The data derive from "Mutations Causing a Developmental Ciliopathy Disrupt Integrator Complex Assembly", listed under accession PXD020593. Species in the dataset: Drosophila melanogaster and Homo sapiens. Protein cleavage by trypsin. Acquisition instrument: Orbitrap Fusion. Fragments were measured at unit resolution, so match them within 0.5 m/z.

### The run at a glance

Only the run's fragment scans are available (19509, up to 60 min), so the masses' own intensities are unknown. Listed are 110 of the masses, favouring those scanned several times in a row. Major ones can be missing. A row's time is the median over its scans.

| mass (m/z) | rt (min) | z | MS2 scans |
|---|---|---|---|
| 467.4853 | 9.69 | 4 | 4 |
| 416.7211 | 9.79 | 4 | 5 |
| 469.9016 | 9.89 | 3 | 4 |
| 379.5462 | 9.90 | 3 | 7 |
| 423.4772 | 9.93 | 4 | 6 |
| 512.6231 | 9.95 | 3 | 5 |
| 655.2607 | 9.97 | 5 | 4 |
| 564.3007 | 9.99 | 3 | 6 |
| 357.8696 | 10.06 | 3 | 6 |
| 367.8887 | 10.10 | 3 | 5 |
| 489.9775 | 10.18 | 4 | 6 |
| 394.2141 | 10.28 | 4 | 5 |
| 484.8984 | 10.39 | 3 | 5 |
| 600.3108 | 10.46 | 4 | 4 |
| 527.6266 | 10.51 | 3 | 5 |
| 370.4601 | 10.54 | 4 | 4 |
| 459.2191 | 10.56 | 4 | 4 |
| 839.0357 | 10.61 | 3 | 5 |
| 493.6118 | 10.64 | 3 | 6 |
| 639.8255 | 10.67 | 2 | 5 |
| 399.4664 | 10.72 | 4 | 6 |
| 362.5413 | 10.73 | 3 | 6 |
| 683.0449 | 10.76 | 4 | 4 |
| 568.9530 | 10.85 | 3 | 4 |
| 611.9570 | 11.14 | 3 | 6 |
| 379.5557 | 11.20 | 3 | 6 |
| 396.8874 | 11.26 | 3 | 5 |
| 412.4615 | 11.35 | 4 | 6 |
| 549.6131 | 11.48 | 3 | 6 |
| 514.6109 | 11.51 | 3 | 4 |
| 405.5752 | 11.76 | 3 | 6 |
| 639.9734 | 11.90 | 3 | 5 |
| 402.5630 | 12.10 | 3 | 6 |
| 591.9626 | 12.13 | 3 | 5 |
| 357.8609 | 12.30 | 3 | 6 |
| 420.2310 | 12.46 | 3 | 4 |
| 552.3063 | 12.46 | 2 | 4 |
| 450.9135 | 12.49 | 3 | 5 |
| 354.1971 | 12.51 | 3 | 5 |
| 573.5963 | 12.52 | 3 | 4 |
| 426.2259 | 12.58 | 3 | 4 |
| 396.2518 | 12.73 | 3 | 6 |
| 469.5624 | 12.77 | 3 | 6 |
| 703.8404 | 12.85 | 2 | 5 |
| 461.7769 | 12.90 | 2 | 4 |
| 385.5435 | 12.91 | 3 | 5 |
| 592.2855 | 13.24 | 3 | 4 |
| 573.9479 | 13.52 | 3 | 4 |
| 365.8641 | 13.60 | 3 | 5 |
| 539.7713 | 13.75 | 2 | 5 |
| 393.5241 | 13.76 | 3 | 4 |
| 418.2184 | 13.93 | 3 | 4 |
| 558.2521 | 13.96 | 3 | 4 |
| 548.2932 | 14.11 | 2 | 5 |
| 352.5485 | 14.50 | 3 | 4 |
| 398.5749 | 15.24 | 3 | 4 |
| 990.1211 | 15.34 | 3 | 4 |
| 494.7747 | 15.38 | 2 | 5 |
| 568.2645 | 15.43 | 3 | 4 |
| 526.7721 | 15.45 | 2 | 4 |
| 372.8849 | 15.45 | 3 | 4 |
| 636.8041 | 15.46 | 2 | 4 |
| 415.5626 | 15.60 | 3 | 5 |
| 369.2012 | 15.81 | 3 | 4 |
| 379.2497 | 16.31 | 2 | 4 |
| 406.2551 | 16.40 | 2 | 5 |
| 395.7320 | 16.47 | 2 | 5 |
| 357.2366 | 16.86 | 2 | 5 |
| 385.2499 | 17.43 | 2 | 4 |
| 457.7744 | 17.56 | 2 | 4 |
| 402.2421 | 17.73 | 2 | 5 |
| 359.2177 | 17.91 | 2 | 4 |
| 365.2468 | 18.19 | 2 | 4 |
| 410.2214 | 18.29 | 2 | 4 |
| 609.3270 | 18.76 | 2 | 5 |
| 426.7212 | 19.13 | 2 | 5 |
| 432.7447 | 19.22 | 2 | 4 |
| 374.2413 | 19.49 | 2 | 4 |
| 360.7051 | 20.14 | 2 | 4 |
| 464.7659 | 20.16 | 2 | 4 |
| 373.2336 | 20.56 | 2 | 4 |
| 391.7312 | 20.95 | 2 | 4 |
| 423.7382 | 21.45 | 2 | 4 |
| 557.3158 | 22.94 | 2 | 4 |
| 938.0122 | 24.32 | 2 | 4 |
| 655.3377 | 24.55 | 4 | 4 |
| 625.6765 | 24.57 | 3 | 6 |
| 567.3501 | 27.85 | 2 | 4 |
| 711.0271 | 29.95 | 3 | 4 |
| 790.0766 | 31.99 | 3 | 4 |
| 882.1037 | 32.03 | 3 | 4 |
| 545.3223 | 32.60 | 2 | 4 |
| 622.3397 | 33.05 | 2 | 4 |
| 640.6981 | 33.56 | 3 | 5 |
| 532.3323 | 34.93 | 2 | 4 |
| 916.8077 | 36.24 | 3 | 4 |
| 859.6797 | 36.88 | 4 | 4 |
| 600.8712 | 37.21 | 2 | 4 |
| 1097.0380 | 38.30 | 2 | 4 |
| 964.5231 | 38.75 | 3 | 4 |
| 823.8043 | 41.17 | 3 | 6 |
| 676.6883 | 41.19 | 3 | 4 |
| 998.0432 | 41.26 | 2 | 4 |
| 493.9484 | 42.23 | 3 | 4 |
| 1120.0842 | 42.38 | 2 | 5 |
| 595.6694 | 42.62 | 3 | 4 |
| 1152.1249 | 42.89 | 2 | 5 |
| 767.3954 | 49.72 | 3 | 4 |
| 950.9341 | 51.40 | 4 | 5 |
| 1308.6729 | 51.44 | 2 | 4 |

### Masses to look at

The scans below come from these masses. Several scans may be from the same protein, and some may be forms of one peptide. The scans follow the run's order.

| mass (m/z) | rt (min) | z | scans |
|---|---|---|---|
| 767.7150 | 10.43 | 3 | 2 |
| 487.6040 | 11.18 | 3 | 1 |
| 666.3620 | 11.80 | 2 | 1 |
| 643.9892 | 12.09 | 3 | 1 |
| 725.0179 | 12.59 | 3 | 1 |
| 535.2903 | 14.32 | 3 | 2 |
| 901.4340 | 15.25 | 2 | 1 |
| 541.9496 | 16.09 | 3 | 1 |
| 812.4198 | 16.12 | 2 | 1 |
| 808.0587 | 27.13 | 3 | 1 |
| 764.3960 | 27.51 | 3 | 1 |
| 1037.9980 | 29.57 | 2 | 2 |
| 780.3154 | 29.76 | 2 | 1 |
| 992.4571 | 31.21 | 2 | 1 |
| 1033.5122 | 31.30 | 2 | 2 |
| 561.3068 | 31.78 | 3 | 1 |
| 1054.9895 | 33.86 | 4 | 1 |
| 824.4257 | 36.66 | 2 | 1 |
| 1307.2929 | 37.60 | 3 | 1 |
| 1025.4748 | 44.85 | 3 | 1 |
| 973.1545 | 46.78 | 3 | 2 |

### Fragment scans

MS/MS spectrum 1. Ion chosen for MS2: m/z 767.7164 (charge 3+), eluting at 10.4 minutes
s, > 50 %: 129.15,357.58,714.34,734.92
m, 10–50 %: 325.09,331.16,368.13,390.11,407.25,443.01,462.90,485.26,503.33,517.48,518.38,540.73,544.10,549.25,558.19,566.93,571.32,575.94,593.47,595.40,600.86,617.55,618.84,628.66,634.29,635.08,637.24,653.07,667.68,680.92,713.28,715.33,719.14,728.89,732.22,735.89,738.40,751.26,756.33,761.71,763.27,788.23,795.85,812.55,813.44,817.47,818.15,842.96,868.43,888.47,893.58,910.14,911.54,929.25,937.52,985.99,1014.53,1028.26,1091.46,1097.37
Fragment matches: y3 at 390.11; y5 at 617.55; y6 at 714.34; y6++ at 357.58; y7 at 813.44; y7++ at 407.25; y9 at 1014.53; y12++ at 637.24; y13++ at 680.92; y19++ at 937.52; y20++ at 985.99; b3 at 331.16; b5 at 485.26; b18++ at 842.96; y1-H2O at 129.15; b12++ or y10++ at 558.19; prec-H2O+++ at 761.71; y6 M+1 at 715.33
Best hit: KDSPGPGNSTSSATNSVPVKNEK
Assignment confidence: near certain
Not ruled out: -
From: E3 ubiquitin-protein ligase Bre1 (Bre1, Q9VRP9, Drosophila melanogaster)

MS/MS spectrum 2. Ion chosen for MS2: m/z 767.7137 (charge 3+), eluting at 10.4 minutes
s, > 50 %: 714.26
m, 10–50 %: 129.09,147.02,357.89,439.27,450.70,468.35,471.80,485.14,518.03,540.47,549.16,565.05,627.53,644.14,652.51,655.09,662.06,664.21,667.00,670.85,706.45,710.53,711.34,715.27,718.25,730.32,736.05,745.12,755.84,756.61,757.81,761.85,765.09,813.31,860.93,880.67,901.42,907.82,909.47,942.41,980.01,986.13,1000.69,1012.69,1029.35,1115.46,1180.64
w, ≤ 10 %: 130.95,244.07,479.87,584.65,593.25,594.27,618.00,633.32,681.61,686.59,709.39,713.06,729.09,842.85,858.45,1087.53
Same precursor as scan 1 and at about the same time. Recurring here: scan 1's b5, b18++, y6, y7 and y20++.
Fragment matches: y1 at 147.02; y4 at 518.03; y6 at 714.26; y7 at 813.31; y8++ at 450.70; y20++ at 986.13; y21++ at 1029.35; b2 at 244.07; b5 at 485.14; b14++ at 644.14; b16++ at 745.12; b18++ at 842.85; y1-H2O at 129.09; y10 or b12 at 1115.46; prec-H2O+++ at 761.85; y6 M+1 at 715.27
Best hit: KDSPGPGNSTSSATNSVPVKNEK
Assignment confidence: near certain
Not ruled out: -
From: E3 ubiquitin-protein ligase Bre1 (Bre1, Q9VRP9, Drosophila melanogaster)

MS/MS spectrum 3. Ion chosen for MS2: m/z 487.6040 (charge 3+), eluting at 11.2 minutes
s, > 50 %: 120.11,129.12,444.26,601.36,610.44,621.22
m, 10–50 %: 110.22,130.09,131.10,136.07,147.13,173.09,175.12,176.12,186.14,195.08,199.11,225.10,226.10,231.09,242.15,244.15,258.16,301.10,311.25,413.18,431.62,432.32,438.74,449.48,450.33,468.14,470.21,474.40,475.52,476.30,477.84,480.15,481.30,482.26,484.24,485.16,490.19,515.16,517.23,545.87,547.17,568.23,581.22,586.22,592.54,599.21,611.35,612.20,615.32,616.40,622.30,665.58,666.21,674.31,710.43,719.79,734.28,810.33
Fragment matches: y1 at 175.12; y3 at 413.18; y5 at 621.22; y5++ at 311.25; y9++ at 545.87; y10++ at 610.44; y11++ at 674.31; b2 at 242.15; b5 at 599.21; b2-NH3 at 225.10; y4 or b4 at 484.24; y5 M+1 at 622.30
Best hit: LQELDKLHATHR
Assignment confidence: near certain
Not ruled out: -
From: E3 ubiquitin-protein ligase Bre1 (Bre1, Q9VRP9, Drosophila melanogaster)

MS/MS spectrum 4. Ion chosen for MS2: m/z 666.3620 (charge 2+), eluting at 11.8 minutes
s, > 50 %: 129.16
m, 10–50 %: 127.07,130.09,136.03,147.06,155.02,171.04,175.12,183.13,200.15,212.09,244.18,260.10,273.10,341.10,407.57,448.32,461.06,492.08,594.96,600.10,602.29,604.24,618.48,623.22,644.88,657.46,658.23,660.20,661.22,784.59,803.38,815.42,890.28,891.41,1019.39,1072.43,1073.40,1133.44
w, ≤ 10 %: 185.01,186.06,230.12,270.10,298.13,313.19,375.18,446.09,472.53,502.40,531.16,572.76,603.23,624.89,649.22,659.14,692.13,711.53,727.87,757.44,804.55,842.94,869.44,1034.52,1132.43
Fragment matches: y1 at 147.06; y2 at 260.10; y3 at 375.18; y4 at 446.09; y6 at 604.24; y8 at 803.38; y9 at 890.28; y10 at 1019.39; y11 at 1132.43; y12++ at 602.29; b2 at 200.15; b3 at 313.19; b8 at 815.42; b11 at 1072.43; y1-H2O at 129.16; b2-NH3 at 183.13; b9-NH3 at 869.44; prec-H2O++ at 657.46; y9 M+1 at 891.41
Best hit: KAIESAQSAADLK
Assignment confidence: near certain
Not ruled out: -
From: E3 ubiquitin-protein ligase Bre1 (Bre1, Q9VRP9, Drosophila melanogaster)

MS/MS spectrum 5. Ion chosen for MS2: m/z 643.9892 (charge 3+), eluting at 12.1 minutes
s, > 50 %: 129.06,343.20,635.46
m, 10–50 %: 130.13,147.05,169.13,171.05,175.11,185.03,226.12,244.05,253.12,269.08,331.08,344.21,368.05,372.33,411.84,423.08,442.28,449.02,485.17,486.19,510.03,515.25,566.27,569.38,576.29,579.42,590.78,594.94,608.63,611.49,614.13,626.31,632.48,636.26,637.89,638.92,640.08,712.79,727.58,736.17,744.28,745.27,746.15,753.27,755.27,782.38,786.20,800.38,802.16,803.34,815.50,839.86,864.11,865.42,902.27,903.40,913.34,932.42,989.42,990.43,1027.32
Compared with scan 2, this peptide measures about 371.17 Da lighter. The peaks in common include scan 2's b2, b5 and y1. Shifted by that mass, divided by the ion's charge: that scan's y6 to 343.20 (y3 here), y7 to 442.28 (y4 here), y20++ to 800.38 (y17++ here).
Fragment matches: y1 at 147.05; y3 at 343.20; y4 at 442.28; y7 at 744.28; y8 at 815.50; y9 at 902.27; y10 at 989.42; y17++ at 800.38; b2 at 244.05; b3 at 331.08; b5 at 485.17; b8 at 753.27; y1-H2O at 129.06; y6-NH3 at 626.31; b2-H2O at 226.12; b14-H2O++ at 635.46
Best hit: KDSPGPGNSTSSATNSVPVK
Assignment confidence: near certain
Not ruled out: -
From: E3 ubiquitin-protein ligase Bre1 (Bre1, Q9VRP9, Drosophila melanogaster)

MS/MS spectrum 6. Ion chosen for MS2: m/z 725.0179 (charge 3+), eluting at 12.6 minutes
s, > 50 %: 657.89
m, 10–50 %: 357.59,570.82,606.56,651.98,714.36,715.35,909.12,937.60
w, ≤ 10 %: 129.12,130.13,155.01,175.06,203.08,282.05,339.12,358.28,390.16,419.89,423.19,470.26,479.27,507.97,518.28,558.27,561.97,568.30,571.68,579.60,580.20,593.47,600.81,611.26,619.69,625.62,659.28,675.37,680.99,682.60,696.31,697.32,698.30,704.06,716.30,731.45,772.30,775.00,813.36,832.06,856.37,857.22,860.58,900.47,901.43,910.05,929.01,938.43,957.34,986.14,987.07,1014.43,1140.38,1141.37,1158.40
Compared with scan 2, this peptide measures about 128.09 Da lighter. Recurring here: scan 2's y4, y6 and y20++. Moved by the same mass, divided by the ion's charge: that scan's b14++ to 580.20 (b13++ here).
Fragment matches: y3 at 390.16; y4 at 518.28; y6 at 714.36; y6++ at 357.59; y10++ at 558.27; y14++ at 731.45; y15++ at 775.00; y16++ at 832.06; y17++ at 860.58; y18++ at 909.12; y18+++ at 606.56; y19++ at 937.60; y20++ at 986.14; y20+++ at 657.89; b2 at 203.08; b13++ at 580.20; y1-H2O at 129.12; y6-NH3 at 697.32; a2 at 175.06; y20-H2O+++ or y20-NH3+++ at 651.98; y6 M+1 at 715.35
Best hit: DSPGPGNSTSSATNSVPVKNEK
Assignment confidence: near certain
Not ruled out: -
From: E3 ubiquitin-protein ligase Bre1 (Bre1, Q9VRP9, Drosophila melanogaster)

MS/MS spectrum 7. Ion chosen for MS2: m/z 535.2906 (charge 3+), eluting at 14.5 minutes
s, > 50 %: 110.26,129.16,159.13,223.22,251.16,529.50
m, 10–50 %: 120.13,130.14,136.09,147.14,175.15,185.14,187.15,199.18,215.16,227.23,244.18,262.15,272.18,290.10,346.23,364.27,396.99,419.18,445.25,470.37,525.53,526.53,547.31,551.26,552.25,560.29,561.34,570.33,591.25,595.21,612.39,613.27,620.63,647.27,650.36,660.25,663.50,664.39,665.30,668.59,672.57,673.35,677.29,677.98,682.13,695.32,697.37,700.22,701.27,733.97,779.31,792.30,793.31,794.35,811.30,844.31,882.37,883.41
Fragment matches: y1 at 147.14; y4 at 445.25; y5 at 560.29; y6 at 697.37; y7 at 811.30; y8++ at 470.37; y10++ at 570.33; y11++ at 620.63; y12++ at 677.29; y13++ at 733.97; b2 at 251.16; b3 at 364.27; b6 at 665.30; y1-H2O at 129.16; b3-H2O at 346.23; a2 or y4++ at 223.22; prec-H2O+++ at 529.50; y5 M+1 at 561.34
Best hit: HLITSLQNHN[+0.9840]GQLK
Assignment confidence: near certain
Not ruled out: -
From: E3 ubiquitin-protein ligase Bre1 (Bre1, Q9VRP9, Drosophila melanogaster)

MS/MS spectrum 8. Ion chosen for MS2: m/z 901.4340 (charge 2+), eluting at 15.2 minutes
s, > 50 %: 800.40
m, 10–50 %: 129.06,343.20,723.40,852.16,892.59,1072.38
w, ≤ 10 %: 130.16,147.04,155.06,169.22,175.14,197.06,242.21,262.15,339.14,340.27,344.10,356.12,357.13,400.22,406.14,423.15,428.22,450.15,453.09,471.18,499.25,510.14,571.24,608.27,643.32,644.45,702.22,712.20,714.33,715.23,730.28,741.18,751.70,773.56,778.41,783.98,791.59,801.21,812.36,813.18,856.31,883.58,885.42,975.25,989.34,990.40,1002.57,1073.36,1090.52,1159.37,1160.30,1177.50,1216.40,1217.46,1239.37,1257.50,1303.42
Relative to scan 5, the neutral mass is about 128.09 Da lighter. The peaks in common include scan 5's y1, y3, y10 and y17++. Shifted by that mass: that scan's b5 to 357.13 (b4 here).
Fragment matches: y1 at 147.04; y3 at 343.20; y6 at 643.32; y10 at 989.34; y11 at 1090.52; y12 at 1177.50; y15++ at 723.40; y17++ at 800.40; b4 at 357.13; b8 at 712.20; b13 at 1159.37; y1-H2O at 129.06; y11-H2O at 1072.38; y15-H2O++ at 714.33; b4-H2O at 339.14; a2 at 175.14; prec-H2O++ at 892.59; y11-H2O M+1 at 1073.36; b13 M+1 at 1160.30
Best hit: DSPGPGNSTSSATNSVPVK
Assignment confidence: near certain
Not ruled out: -
From: E3 ubiquitin-protein ligase Bre1 (Bre1, Q9VRP9, Drosophila melanogaster)

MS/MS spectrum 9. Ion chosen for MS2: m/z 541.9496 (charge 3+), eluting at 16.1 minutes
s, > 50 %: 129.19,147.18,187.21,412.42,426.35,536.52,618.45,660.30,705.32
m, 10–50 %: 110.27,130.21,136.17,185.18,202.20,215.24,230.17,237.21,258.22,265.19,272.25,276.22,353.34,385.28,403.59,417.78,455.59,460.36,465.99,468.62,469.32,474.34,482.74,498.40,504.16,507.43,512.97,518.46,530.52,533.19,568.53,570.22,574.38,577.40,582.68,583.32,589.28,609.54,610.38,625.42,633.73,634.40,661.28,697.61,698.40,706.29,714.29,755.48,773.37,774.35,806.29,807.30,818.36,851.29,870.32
Fragment matches: y1 at 147.18; y2 at 276.22; y4 at 460.36; y5 at 589.28; y6 at 660.30; y7 at 773.37; y9++ at 512.97; y10++ at 577.40; y11++ at 633.73; y12+++ at 465.99; y13++ at 755.48; b2 at 230.17; b7++ at 426.35; b8++ at 482.74; b9++ at 518.46; b11++ at 618.45; y1-H2O at 129.19; y10-H2O++ at 568.53; b11-H2O++ at 609.54; a2 at 202.20; immonium H at 110.27; y6 M+1 at 661.28; y7 M+1 at 774.35
Best hit: NDKLENHLAEAIEK
Assignment confidence: near certain
Not ruled out: -
From: E3 ubiquitin-protein ligase Bre1 (Bre1, Q9VRP9, Drosophila melanogaster)

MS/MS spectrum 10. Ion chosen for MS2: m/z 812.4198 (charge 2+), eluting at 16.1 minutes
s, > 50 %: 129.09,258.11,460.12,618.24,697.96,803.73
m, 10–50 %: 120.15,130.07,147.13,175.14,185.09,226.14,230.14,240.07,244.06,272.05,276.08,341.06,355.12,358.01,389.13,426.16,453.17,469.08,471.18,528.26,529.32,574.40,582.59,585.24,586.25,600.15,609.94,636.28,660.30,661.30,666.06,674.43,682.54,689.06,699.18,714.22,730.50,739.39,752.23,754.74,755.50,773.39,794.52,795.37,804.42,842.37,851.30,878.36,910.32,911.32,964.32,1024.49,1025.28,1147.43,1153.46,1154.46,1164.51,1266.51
The same neutral mass as scan 9, in a different charge state and at about the same time. Shared peaks include scan 9's b7++, b11++, y1, y2, y4, y6, y7 and y13++.
Fragment matches: y1 at 147.13; y2 at 276.08; y3 at 389.13; y4 at 460.12; y6 at 660.30; y7 at 773.39; y8 at 910.32; y9 at 1024.49; y10 at 1153.46; y11 at 1266.51; y12++ at 697.96; y13++ at 755.50; b2 at 230.14; b3 at 358.01; b4 at 471.18; b5 at 600.15; b6 at 714.22; b7 at 851.30; b7++ at 426.16; b8 at 964.32; b10 at 1164.51; b11++ at 618.24; b13++ at 739.39; y1-H2O at 129.09; y2-H2O at 258.11; b3-NH3 at 341.06; b4-H2O at 453.17; b10-NH3 at 1147.43; prec-H2O++ at 803.73; y10 M+1 at 1154.46
Best hit: NDKLENHLAEAIEK
Assignment confidence: near certain
Not ruled out: -
From: E3 ubiquitin-protein ligase Bre1 (Bre1, Q9VRP9, Drosophila melanogaster)

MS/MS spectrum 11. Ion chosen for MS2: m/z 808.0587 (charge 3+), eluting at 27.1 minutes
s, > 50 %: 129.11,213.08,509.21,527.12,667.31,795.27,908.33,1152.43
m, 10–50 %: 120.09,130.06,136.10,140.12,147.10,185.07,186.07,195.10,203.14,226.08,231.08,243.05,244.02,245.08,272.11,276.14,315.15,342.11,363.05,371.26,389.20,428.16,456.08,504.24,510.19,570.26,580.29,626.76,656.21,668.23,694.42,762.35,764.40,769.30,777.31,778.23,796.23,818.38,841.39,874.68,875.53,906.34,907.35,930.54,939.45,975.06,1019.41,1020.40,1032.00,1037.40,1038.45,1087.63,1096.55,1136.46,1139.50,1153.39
Fragment matches: y1 at 147.10; y2 at 276.14; y3 at 389.20; y3++ at 195.10; y4 at 504.24; y5 at 667.31; y6 at 795.27; y7 at 908.33; y8 at 1037.40; y9 at 1152.43; y13++ at 818.38; y15++ at 939.45; y16++ at 975.06; y17++ at 1032.00; y18++ at 1096.55; b2 at 231.08; y1-H2O at 129.11; y3-H2O at 371.26; y6-H2O at 777.31; y8-H2O at 1019.41; y18-H2O++ at 1087.63; b2-H2O at 213.08; b3-H2O at 342.11; b6-H2O at 656.21; b7-H2O at 769.30; b10-H2O at 1139.50; b10-H2O++ at 570.26; a2 at 203.14; b11-H2O++ or y15+++ at 626.76; immonium Y at 136.10; y5 M+1 at 668.23; y6 M+1 at 796.23; y8 M+1 at 1038.45; y9 M+1 at 1153.39
Best hit: ETENAELKNQIDELQYDLEK
Assignment confidence: near certain
Not ruled out: -
From: E3 ubiquitin-protein ligase Bre1 (Bre1, Q9VRP9, Drosophila melanogaster)

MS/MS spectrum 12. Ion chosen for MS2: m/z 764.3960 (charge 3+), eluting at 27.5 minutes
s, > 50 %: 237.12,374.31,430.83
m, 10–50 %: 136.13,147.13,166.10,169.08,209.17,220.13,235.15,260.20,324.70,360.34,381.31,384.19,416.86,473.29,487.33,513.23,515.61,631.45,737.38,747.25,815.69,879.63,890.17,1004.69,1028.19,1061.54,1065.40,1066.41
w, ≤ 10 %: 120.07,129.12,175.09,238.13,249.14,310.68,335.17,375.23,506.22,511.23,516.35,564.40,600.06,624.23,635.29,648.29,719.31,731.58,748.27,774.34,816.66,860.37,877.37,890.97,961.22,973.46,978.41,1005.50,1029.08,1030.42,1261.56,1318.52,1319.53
Fragment matches: y1 at 147.13; y2 at 260.20; y3 at 375.23; y4 at 506.22; y5 at 635.29; y7 at 877.37; y8 at 978.41; y9 at 1065.40; y11 at 1261.56; y11++ at 631.45; y12 at 1318.52; y16++ at 890.17; y18++ at 1028.19; y19+++ at 731.58; b2 at 237.12; b3 at 384.19; b4 at 513.23; b6++ at 374.31; b7++ at 430.83; b8 at 973.46; b8++ at 487.33; b9 at 1030.42; b10++ at 564.40; y1-H2O at 129.12; b12-H2O++ at 648.29; a2 at 209.17; a6 at 719.31; b6 or y6-NH3 at 747.25; b7 or y7-NH3 at 860.37; immonium F at 120.07; y9 M+1 at 1066.41; y12 M+1 at 1319.53
Best hit: VHFEPHLIGPVSTLEEMDIK
Assignment confidence: near certain
Not ruled out: -
From: E3 ubiquitin-protein ligase Bre1 (Bre1, Q9VRP9, Drosophila melanogaster)

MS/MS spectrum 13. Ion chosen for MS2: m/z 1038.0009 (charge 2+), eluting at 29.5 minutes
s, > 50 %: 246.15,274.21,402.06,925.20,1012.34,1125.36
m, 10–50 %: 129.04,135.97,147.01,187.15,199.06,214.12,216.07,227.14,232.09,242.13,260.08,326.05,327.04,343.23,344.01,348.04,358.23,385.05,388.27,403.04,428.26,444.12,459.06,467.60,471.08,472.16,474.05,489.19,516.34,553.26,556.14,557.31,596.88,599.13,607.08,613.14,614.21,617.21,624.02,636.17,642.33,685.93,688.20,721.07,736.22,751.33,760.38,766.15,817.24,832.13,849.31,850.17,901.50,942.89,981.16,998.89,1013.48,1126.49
Fragment matches: y1 at 147.01; y2 at 260.08; y3 at 388.27; y7 at 849.31; y8 at 1012.34; y9 at 1125.36; y10++ at 613.14; y15++ at 901.50; b2 at 274.21; b3 at 402.06; b4 at 489.19; b5 at 617.21; y1-H2O at 129.04; y2-H2O at 242.13; b3-NH3 at 385.05; b4-H2O at 471.08; b5-H2O at 599.13; a2 at 246.15; a6 at 736.22; immonium Y at 135.97; y7 M+1 at 850.17; y8 M+1 at 1013.48; y9 M+1 at 1126.49
Best hit: C[+57.0215]LQSQFSVLYNESMQIK
Assignment confidence: near certain
Not ruled out: -
From: E3 ubiquitin-protein ligase Bre1 (Bre1, Q9VRP9, Drosophila melanogaster)

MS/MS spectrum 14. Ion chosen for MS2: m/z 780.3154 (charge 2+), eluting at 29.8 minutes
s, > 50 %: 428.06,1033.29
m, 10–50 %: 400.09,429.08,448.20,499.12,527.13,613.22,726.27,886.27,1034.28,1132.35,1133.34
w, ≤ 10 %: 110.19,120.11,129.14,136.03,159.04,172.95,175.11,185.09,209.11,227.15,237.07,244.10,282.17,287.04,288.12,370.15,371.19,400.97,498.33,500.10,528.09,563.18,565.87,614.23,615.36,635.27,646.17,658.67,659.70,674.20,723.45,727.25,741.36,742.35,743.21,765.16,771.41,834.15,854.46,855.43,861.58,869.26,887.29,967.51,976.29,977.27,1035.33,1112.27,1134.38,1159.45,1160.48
Fragment matches: y1 at 175.11; y2 at 288.12; y3 at 448.20; y4 at 563.18; y5 at 726.27; y6 at 886.27; y7 at 1033.29; y8 at 1132.35; y9++ at 635.27; b3 at 428.06; b4 at 527.13; b5 at 674.20; b6 at 834.15; b8 at 1112.27; y6-NH3 at 869.26; a3 at 400.09; a4 at 499.12; a5 at 646.17; prec-H2O++ at 771.41; immonium F at 120.11; immonium Y at 136.03; b3 M+1 at 429.08; b4 M+1 at 528.09; y5 M+1 at 727.25; y6 M+1 at 887.29; y7 M+1 at 1034.28; y8 M+1 at 1133.34
Best hit: C[+39.9949]FHVFC[+57.0215]YDC[+57.0215]LR
Assignment confidence: likely
Not ruled out: -
From: E3 ubiquitin-protein ligase Bre1 (Bre1, Q9VRP9, Drosophila melanogaster), if the peptide is right

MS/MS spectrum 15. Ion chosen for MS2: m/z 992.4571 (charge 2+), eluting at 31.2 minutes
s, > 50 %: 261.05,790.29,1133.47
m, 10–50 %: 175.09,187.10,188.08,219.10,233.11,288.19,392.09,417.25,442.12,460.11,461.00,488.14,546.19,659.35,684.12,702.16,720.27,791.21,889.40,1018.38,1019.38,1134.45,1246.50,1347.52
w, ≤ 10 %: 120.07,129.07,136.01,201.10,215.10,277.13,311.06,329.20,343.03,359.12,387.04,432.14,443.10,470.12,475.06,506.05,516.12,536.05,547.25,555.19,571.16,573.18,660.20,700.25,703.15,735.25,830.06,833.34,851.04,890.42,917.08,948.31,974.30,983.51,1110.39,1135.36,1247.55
Fragment matches: y1 at 175.09; y2 at 288.19; y3 at 417.25; y4 at 546.19; y5 at 659.35; y6 at 790.29; y7 at 889.40; y8 at 1018.38; y9 at 1133.47; y10 at 1246.50; y11 at 1347.52; b2 at 261.05; b3 at 392.09; b5 at 536.05; b4-H2O at 461.00; b7-H2O at 720.27; b8-H2O at 833.34; b9-H2O at 948.31; a2 at 233.11; prec-H2O++ at 983.51; y4 M+1 at 547.25; y5 M+1 at 660.20; y6 M+1 at 791.21; y7 M+1 at 890.42; y8 M+1 at 1019.38; y9 M+1 at 1134.45; y10 M+1 at 1247.55
Best hit: MEMSGTTIDEVMIEEIR
Assignment confidence: near certain
Not ruled out: -
From: E3 ubiquitin-protein ligase Bre1 (Bre1, Q9VRP9, Drosophila melanogaster)

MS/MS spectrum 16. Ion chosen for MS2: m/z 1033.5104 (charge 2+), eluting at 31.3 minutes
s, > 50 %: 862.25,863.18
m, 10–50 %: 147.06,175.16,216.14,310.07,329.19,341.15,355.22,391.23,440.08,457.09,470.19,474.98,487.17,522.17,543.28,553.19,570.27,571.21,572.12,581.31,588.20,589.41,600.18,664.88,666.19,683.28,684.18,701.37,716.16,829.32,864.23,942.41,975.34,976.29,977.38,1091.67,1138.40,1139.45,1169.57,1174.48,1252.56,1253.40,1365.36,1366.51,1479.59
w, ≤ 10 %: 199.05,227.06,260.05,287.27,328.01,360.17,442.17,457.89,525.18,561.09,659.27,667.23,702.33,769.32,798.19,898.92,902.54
Fragment matches: y1 at 175.16; y3 at 391.23; y4 at 522.17; y7 at 862.25; y8 at 975.34; y9 at 1138.40; y10 at 1252.56; b3 at 260.05; b5 at 474.98; b6 at 588.20; b7 at 701.37; b5-H2O at 457.09; b7-H2O or y11++ at 683.28; b7 M+1 at 702.33; y7 M+1 at 863.18; y8 M+1 at 976.29; y9 M+1 at 1139.45; y10 M+1 at 1253.40
Best hit: TSATNLIINYLPQDMTDR
Assignment confidence: near certain
Not ruled out: -
From: Protein sex-lethal (ssx, O76876, Drosophila melanogaster)

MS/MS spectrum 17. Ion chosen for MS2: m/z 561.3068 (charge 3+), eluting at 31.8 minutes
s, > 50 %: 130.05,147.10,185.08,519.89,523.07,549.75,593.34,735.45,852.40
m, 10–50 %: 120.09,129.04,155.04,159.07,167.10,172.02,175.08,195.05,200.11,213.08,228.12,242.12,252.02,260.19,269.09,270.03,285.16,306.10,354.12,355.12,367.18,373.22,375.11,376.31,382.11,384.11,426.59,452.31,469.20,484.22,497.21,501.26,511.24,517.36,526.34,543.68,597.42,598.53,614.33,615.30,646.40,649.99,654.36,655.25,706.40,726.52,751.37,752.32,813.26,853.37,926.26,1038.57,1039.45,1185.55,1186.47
Fragment matches: y1 at 147.10; y2 at 260.19; y3 at 373.22; y4 at 501.26; y5 at 614.33; y6 at 751.37; y6++ at 376.31; y7 at 852.40; y7++ at 426.59; y7+++ at 285.16; y8 at 1038.57; y8++ at 519.89; y9 at 1185.55; y9++ at 593.34; y10++ at 649.99; y12++ at 735.45; y13+++ at 523.07; b2 at 213.08; b3 at 270.03; b4 at 384.11; b5 at 497.21; b11++ at 655.25; y1-H2O at 129.04; y12-H2O++ at 726.52; b2-H2O at 195.05; b3-H2O at 252.02; b11-H2O++ at 646.40; a2 at 185.08; a5 at 469.20; a3 or y2-H2O at 242.12; immonium F at 120.09; immonium W at 159.07; y5 M+1 at 615.30; y6 M+1 at 752.32; y7 M+1 at 853.37; y8 M+1 at 1039.45; y9 M+1 at 1186.47
Best hit: DPGNIFWTHLQLLK
Assignment confidence: near certain
Not ruled out: -
From: DNA-binding protein Ets97D (Ets97D, Q04688, Drosophila melanogaster)

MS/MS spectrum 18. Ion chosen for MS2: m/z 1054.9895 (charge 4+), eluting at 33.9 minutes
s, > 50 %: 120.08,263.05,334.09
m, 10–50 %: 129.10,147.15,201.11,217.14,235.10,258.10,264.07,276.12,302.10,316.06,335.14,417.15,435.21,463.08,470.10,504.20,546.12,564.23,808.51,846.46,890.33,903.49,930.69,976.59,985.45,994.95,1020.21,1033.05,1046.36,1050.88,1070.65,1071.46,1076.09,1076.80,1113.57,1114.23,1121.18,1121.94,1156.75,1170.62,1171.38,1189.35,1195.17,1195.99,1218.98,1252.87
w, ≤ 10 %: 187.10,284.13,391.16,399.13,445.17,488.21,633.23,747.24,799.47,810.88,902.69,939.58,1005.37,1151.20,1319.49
Fragment matches: y1 at 147.15; y2 at 276.12; y3 at 391.16; y4 at 504.20; y5 at 633.23; y7 at 890.33; y8 at 1005.37; y13++ at 810.88; y14++ at 846.46; y16++ at 976.59; y18++ at 1070.65; y19++ at 1121.18; y20++ at 1170.62; y25+++ at 994.95; y26+++ at 1033.05; y27+++ at 1076.09; y29+++ at 1156.75; b2 at 263.05; b3 at 334.09; b4 at 463.08; b5 at 564.23; b16++ at 939.58; y1-H2O at 129.10; y2-H2O at 258.10; b3-H2O at 316.06; b4-H2O at 445.17; b5-H2O at 546.12; a2 at 235.10; immonium F at 120.08
Best hit: FDAETADELENRNENEVTTSFLAQLSTWDKEELDEK
Assignment confidence: near certain
Not ruled out: -
From: E3 ubiquitin-protein ligase Bre1 (Bre1, Q9VRP9, Drosophila melanogaster)

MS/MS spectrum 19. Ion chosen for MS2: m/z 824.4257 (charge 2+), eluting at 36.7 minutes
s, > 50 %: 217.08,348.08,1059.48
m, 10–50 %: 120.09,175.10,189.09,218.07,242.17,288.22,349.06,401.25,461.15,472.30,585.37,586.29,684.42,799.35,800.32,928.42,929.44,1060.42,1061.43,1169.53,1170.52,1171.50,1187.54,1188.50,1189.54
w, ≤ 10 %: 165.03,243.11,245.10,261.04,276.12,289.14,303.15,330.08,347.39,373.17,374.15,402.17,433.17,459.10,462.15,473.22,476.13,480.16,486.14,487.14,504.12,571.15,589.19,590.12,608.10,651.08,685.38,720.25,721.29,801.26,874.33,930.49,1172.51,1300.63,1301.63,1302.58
Fragment matches: y1 at 175.10; y2 at 288.22; y3 at 401.25; y4 at 472.30; y5 at 585.37; y6 at 684.42; y7 at 799.35; y8 at 928.42; y9 at 1059.48; y10 at 1187.54; y11 at 1300.63; b2 at 217.08; b3 at 348.08; b4 at 461.15; b5 at 589.19; b6 at 720.25; y10-H2O at 1169.53; y10-NH3 at 1170.52; b3-H2O at 330.08; b5-H2O at 571.15; a2 at 189.09; a4 at 433.17; b4 M+1 at 462.15; y4 M+1 at 473.22; y5 M+1 at 586.29; y6 M+1 at 685.38; y7 M+1 at 800.32; y8 M+1 at 929.44; y9 M+1 at 1060.42; y10-NH3 M+1 at 1171.50; y11 M+1 at 1301.63
Best hit: SEMIQMEDVLALIR
Assignment confidence: near certain
Not ruled out: -
From: E3 ubiquitin-protein ligase Bre1 (Bre1, Q9VRP9, Drosophila melanogaster)

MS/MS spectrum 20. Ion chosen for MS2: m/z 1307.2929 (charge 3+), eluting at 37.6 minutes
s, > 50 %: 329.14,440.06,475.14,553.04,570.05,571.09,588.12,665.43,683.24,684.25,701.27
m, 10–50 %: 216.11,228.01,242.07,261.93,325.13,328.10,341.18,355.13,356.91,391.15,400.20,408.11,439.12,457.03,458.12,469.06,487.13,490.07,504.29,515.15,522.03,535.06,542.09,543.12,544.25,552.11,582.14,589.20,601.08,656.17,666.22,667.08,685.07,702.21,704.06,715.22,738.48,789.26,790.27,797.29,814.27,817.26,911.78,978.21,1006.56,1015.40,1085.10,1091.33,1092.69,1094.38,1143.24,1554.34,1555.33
Against scan 16, the neutral mass is about 1853.85 Da heavier. The peaks in common include that scan's b5, b6 and b7.
Fragment matches: y3 at 408.11; y4 at 522.03; y7 at 789.26; b5 at 475.14; b6 at 588.12; b7 at 701.27; b8 at 814.27; b10 at 1091.33; b5-H2O at 457.03; b5-NH3 at 458.12; b7-H2O at 683.24; b7-NH3 at 684.25; b8-NH3 at 797.29; y6-NH3 or y18+++ at 715.22; y17++ or b18-H2O++ at 1015.40; b6 M+1 at 589.20; b7-NH3 M+1 at 685.07; b7 M+1 at 702.21; y7 M+1 at 790.27
Best hit: TSATNLIINYLPQDMTDRELYNLFSGC[+57.0215]GPINTC[+57.0215]K
Assignment confidence: very likely
Not ruled out: -
From: Protein sex-lethal (ssx, O76876, Drosophila melanogaster)

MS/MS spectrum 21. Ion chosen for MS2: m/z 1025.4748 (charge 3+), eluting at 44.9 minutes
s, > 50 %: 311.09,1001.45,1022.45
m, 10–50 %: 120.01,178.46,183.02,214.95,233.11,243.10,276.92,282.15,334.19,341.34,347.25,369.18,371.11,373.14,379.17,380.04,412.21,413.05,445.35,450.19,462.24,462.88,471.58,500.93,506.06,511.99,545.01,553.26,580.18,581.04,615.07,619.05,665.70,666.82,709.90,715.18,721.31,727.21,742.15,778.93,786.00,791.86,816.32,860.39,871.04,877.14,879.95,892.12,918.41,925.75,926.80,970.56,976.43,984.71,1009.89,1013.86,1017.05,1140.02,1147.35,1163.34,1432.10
Fragment matches: no ion series assigned
Best hit: unknown

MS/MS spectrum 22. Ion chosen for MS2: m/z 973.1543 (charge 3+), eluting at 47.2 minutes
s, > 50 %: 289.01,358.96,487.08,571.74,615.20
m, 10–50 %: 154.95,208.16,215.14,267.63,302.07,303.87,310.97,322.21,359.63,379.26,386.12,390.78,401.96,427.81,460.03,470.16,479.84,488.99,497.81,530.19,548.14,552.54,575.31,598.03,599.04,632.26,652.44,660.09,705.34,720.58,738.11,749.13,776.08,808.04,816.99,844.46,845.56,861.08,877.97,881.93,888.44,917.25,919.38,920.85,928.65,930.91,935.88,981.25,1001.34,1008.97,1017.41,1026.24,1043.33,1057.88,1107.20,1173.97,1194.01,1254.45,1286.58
Fragment matches: y21++ at 1194.01; b13+++ at 487.08; b14+++ at 530.19; b17++ at 935.88; y8 or b8 at 919.38
Best hit: ENISSLFQIKAAREADPQTTPC[+57.0215]STPR
Assignment confidence: likely
Not ruled out: -
From: RE72727p (B3LF79, Drosophila melanogaster), if the peptide is right

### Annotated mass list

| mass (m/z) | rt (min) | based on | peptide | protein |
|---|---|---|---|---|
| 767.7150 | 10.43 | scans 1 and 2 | KDSPGPGNSTSSATNSVPVKNEK | Bre1 |
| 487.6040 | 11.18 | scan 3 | LQELDKLHATHR | Bre1 |
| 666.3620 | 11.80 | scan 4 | KAIESAQSAADLK | Bre1 |
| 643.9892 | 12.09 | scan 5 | KDSPGPGNSTSSATNSVPVK | Bre1 |
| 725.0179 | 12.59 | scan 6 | DSPGPGNSTSSATNSVPVKNEK | Bre1 |
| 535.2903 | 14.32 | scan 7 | HLITSLQNHN[+0.9840]GQLK | Bre1 |
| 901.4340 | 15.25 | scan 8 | DSPGPGNSTSSATNSVPVK | Bre1 |
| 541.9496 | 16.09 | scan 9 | NDKLENHLAEAIEK | Bre1 |
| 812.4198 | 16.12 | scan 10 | NDKLENHLAEAIEK | Bre1 |
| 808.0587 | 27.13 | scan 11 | ETENAELKNQIDELQYDLEK | Bre1 |
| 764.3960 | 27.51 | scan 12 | VHFEPHLIGPVSTLEEMDIK | Bre1 |
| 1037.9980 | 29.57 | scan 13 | C[+57.0215]LQSQFSVLYNESMQIK | Bre1 |
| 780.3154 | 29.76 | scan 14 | C[+39.9949]FHVFC[+57.0215]YDC[+57.0215]LR (uncertain) | Bre1, if the peptide is right |
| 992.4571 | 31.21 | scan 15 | MEMSGTTIDEVMIEEIR | Bre1 |
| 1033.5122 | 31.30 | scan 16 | TSATNLIINYLPQDMTDR | ssx |
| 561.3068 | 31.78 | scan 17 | DPGNIFWTHLQLLK | Ets97D |
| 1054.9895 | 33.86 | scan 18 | FDAETADELENRNENEVTTSFLAQLSTWDKEELDEK | Bre1 |
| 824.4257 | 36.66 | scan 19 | SEMIQMEDVLALIR | Bre1 |
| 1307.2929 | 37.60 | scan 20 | TSATNLIINYLPQDMTDRELYNLFSGC[+57.0215]GPINTC[+57.0215]K | ssx |
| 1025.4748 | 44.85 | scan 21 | unknown | - |
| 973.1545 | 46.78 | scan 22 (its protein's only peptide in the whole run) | ENISSLFQIKAAREADPQTTPC[+57.0215]STPR (uncertain) | RE72727p (B3LF79), if the peptide is right (rests on one peptide) |

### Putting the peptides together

- Scans 1, 2, 3, 4, 5, 6, 7, 8, 9, 10, 11, 12, 13, 15, 18 and 19: 14 peptides of E3 ubiquitin-protein ligase Bre1 (Bre1, Q9VRP9, Drosophila melanogaster). These scans cover residues 29-48, 110-145, 266-285, 290-303, 359-370, 399-415, 452-465, 494-507, 630-652, 904-916 and 967-983 of its 1044 residues. Scan 14 may belong here too.
- Scans 16 and 20: 2 peptides of Protein sex-lethal (ssx, O76876, Drosophila melanogaster). These scans cover residues 90-123 of its 485 residues.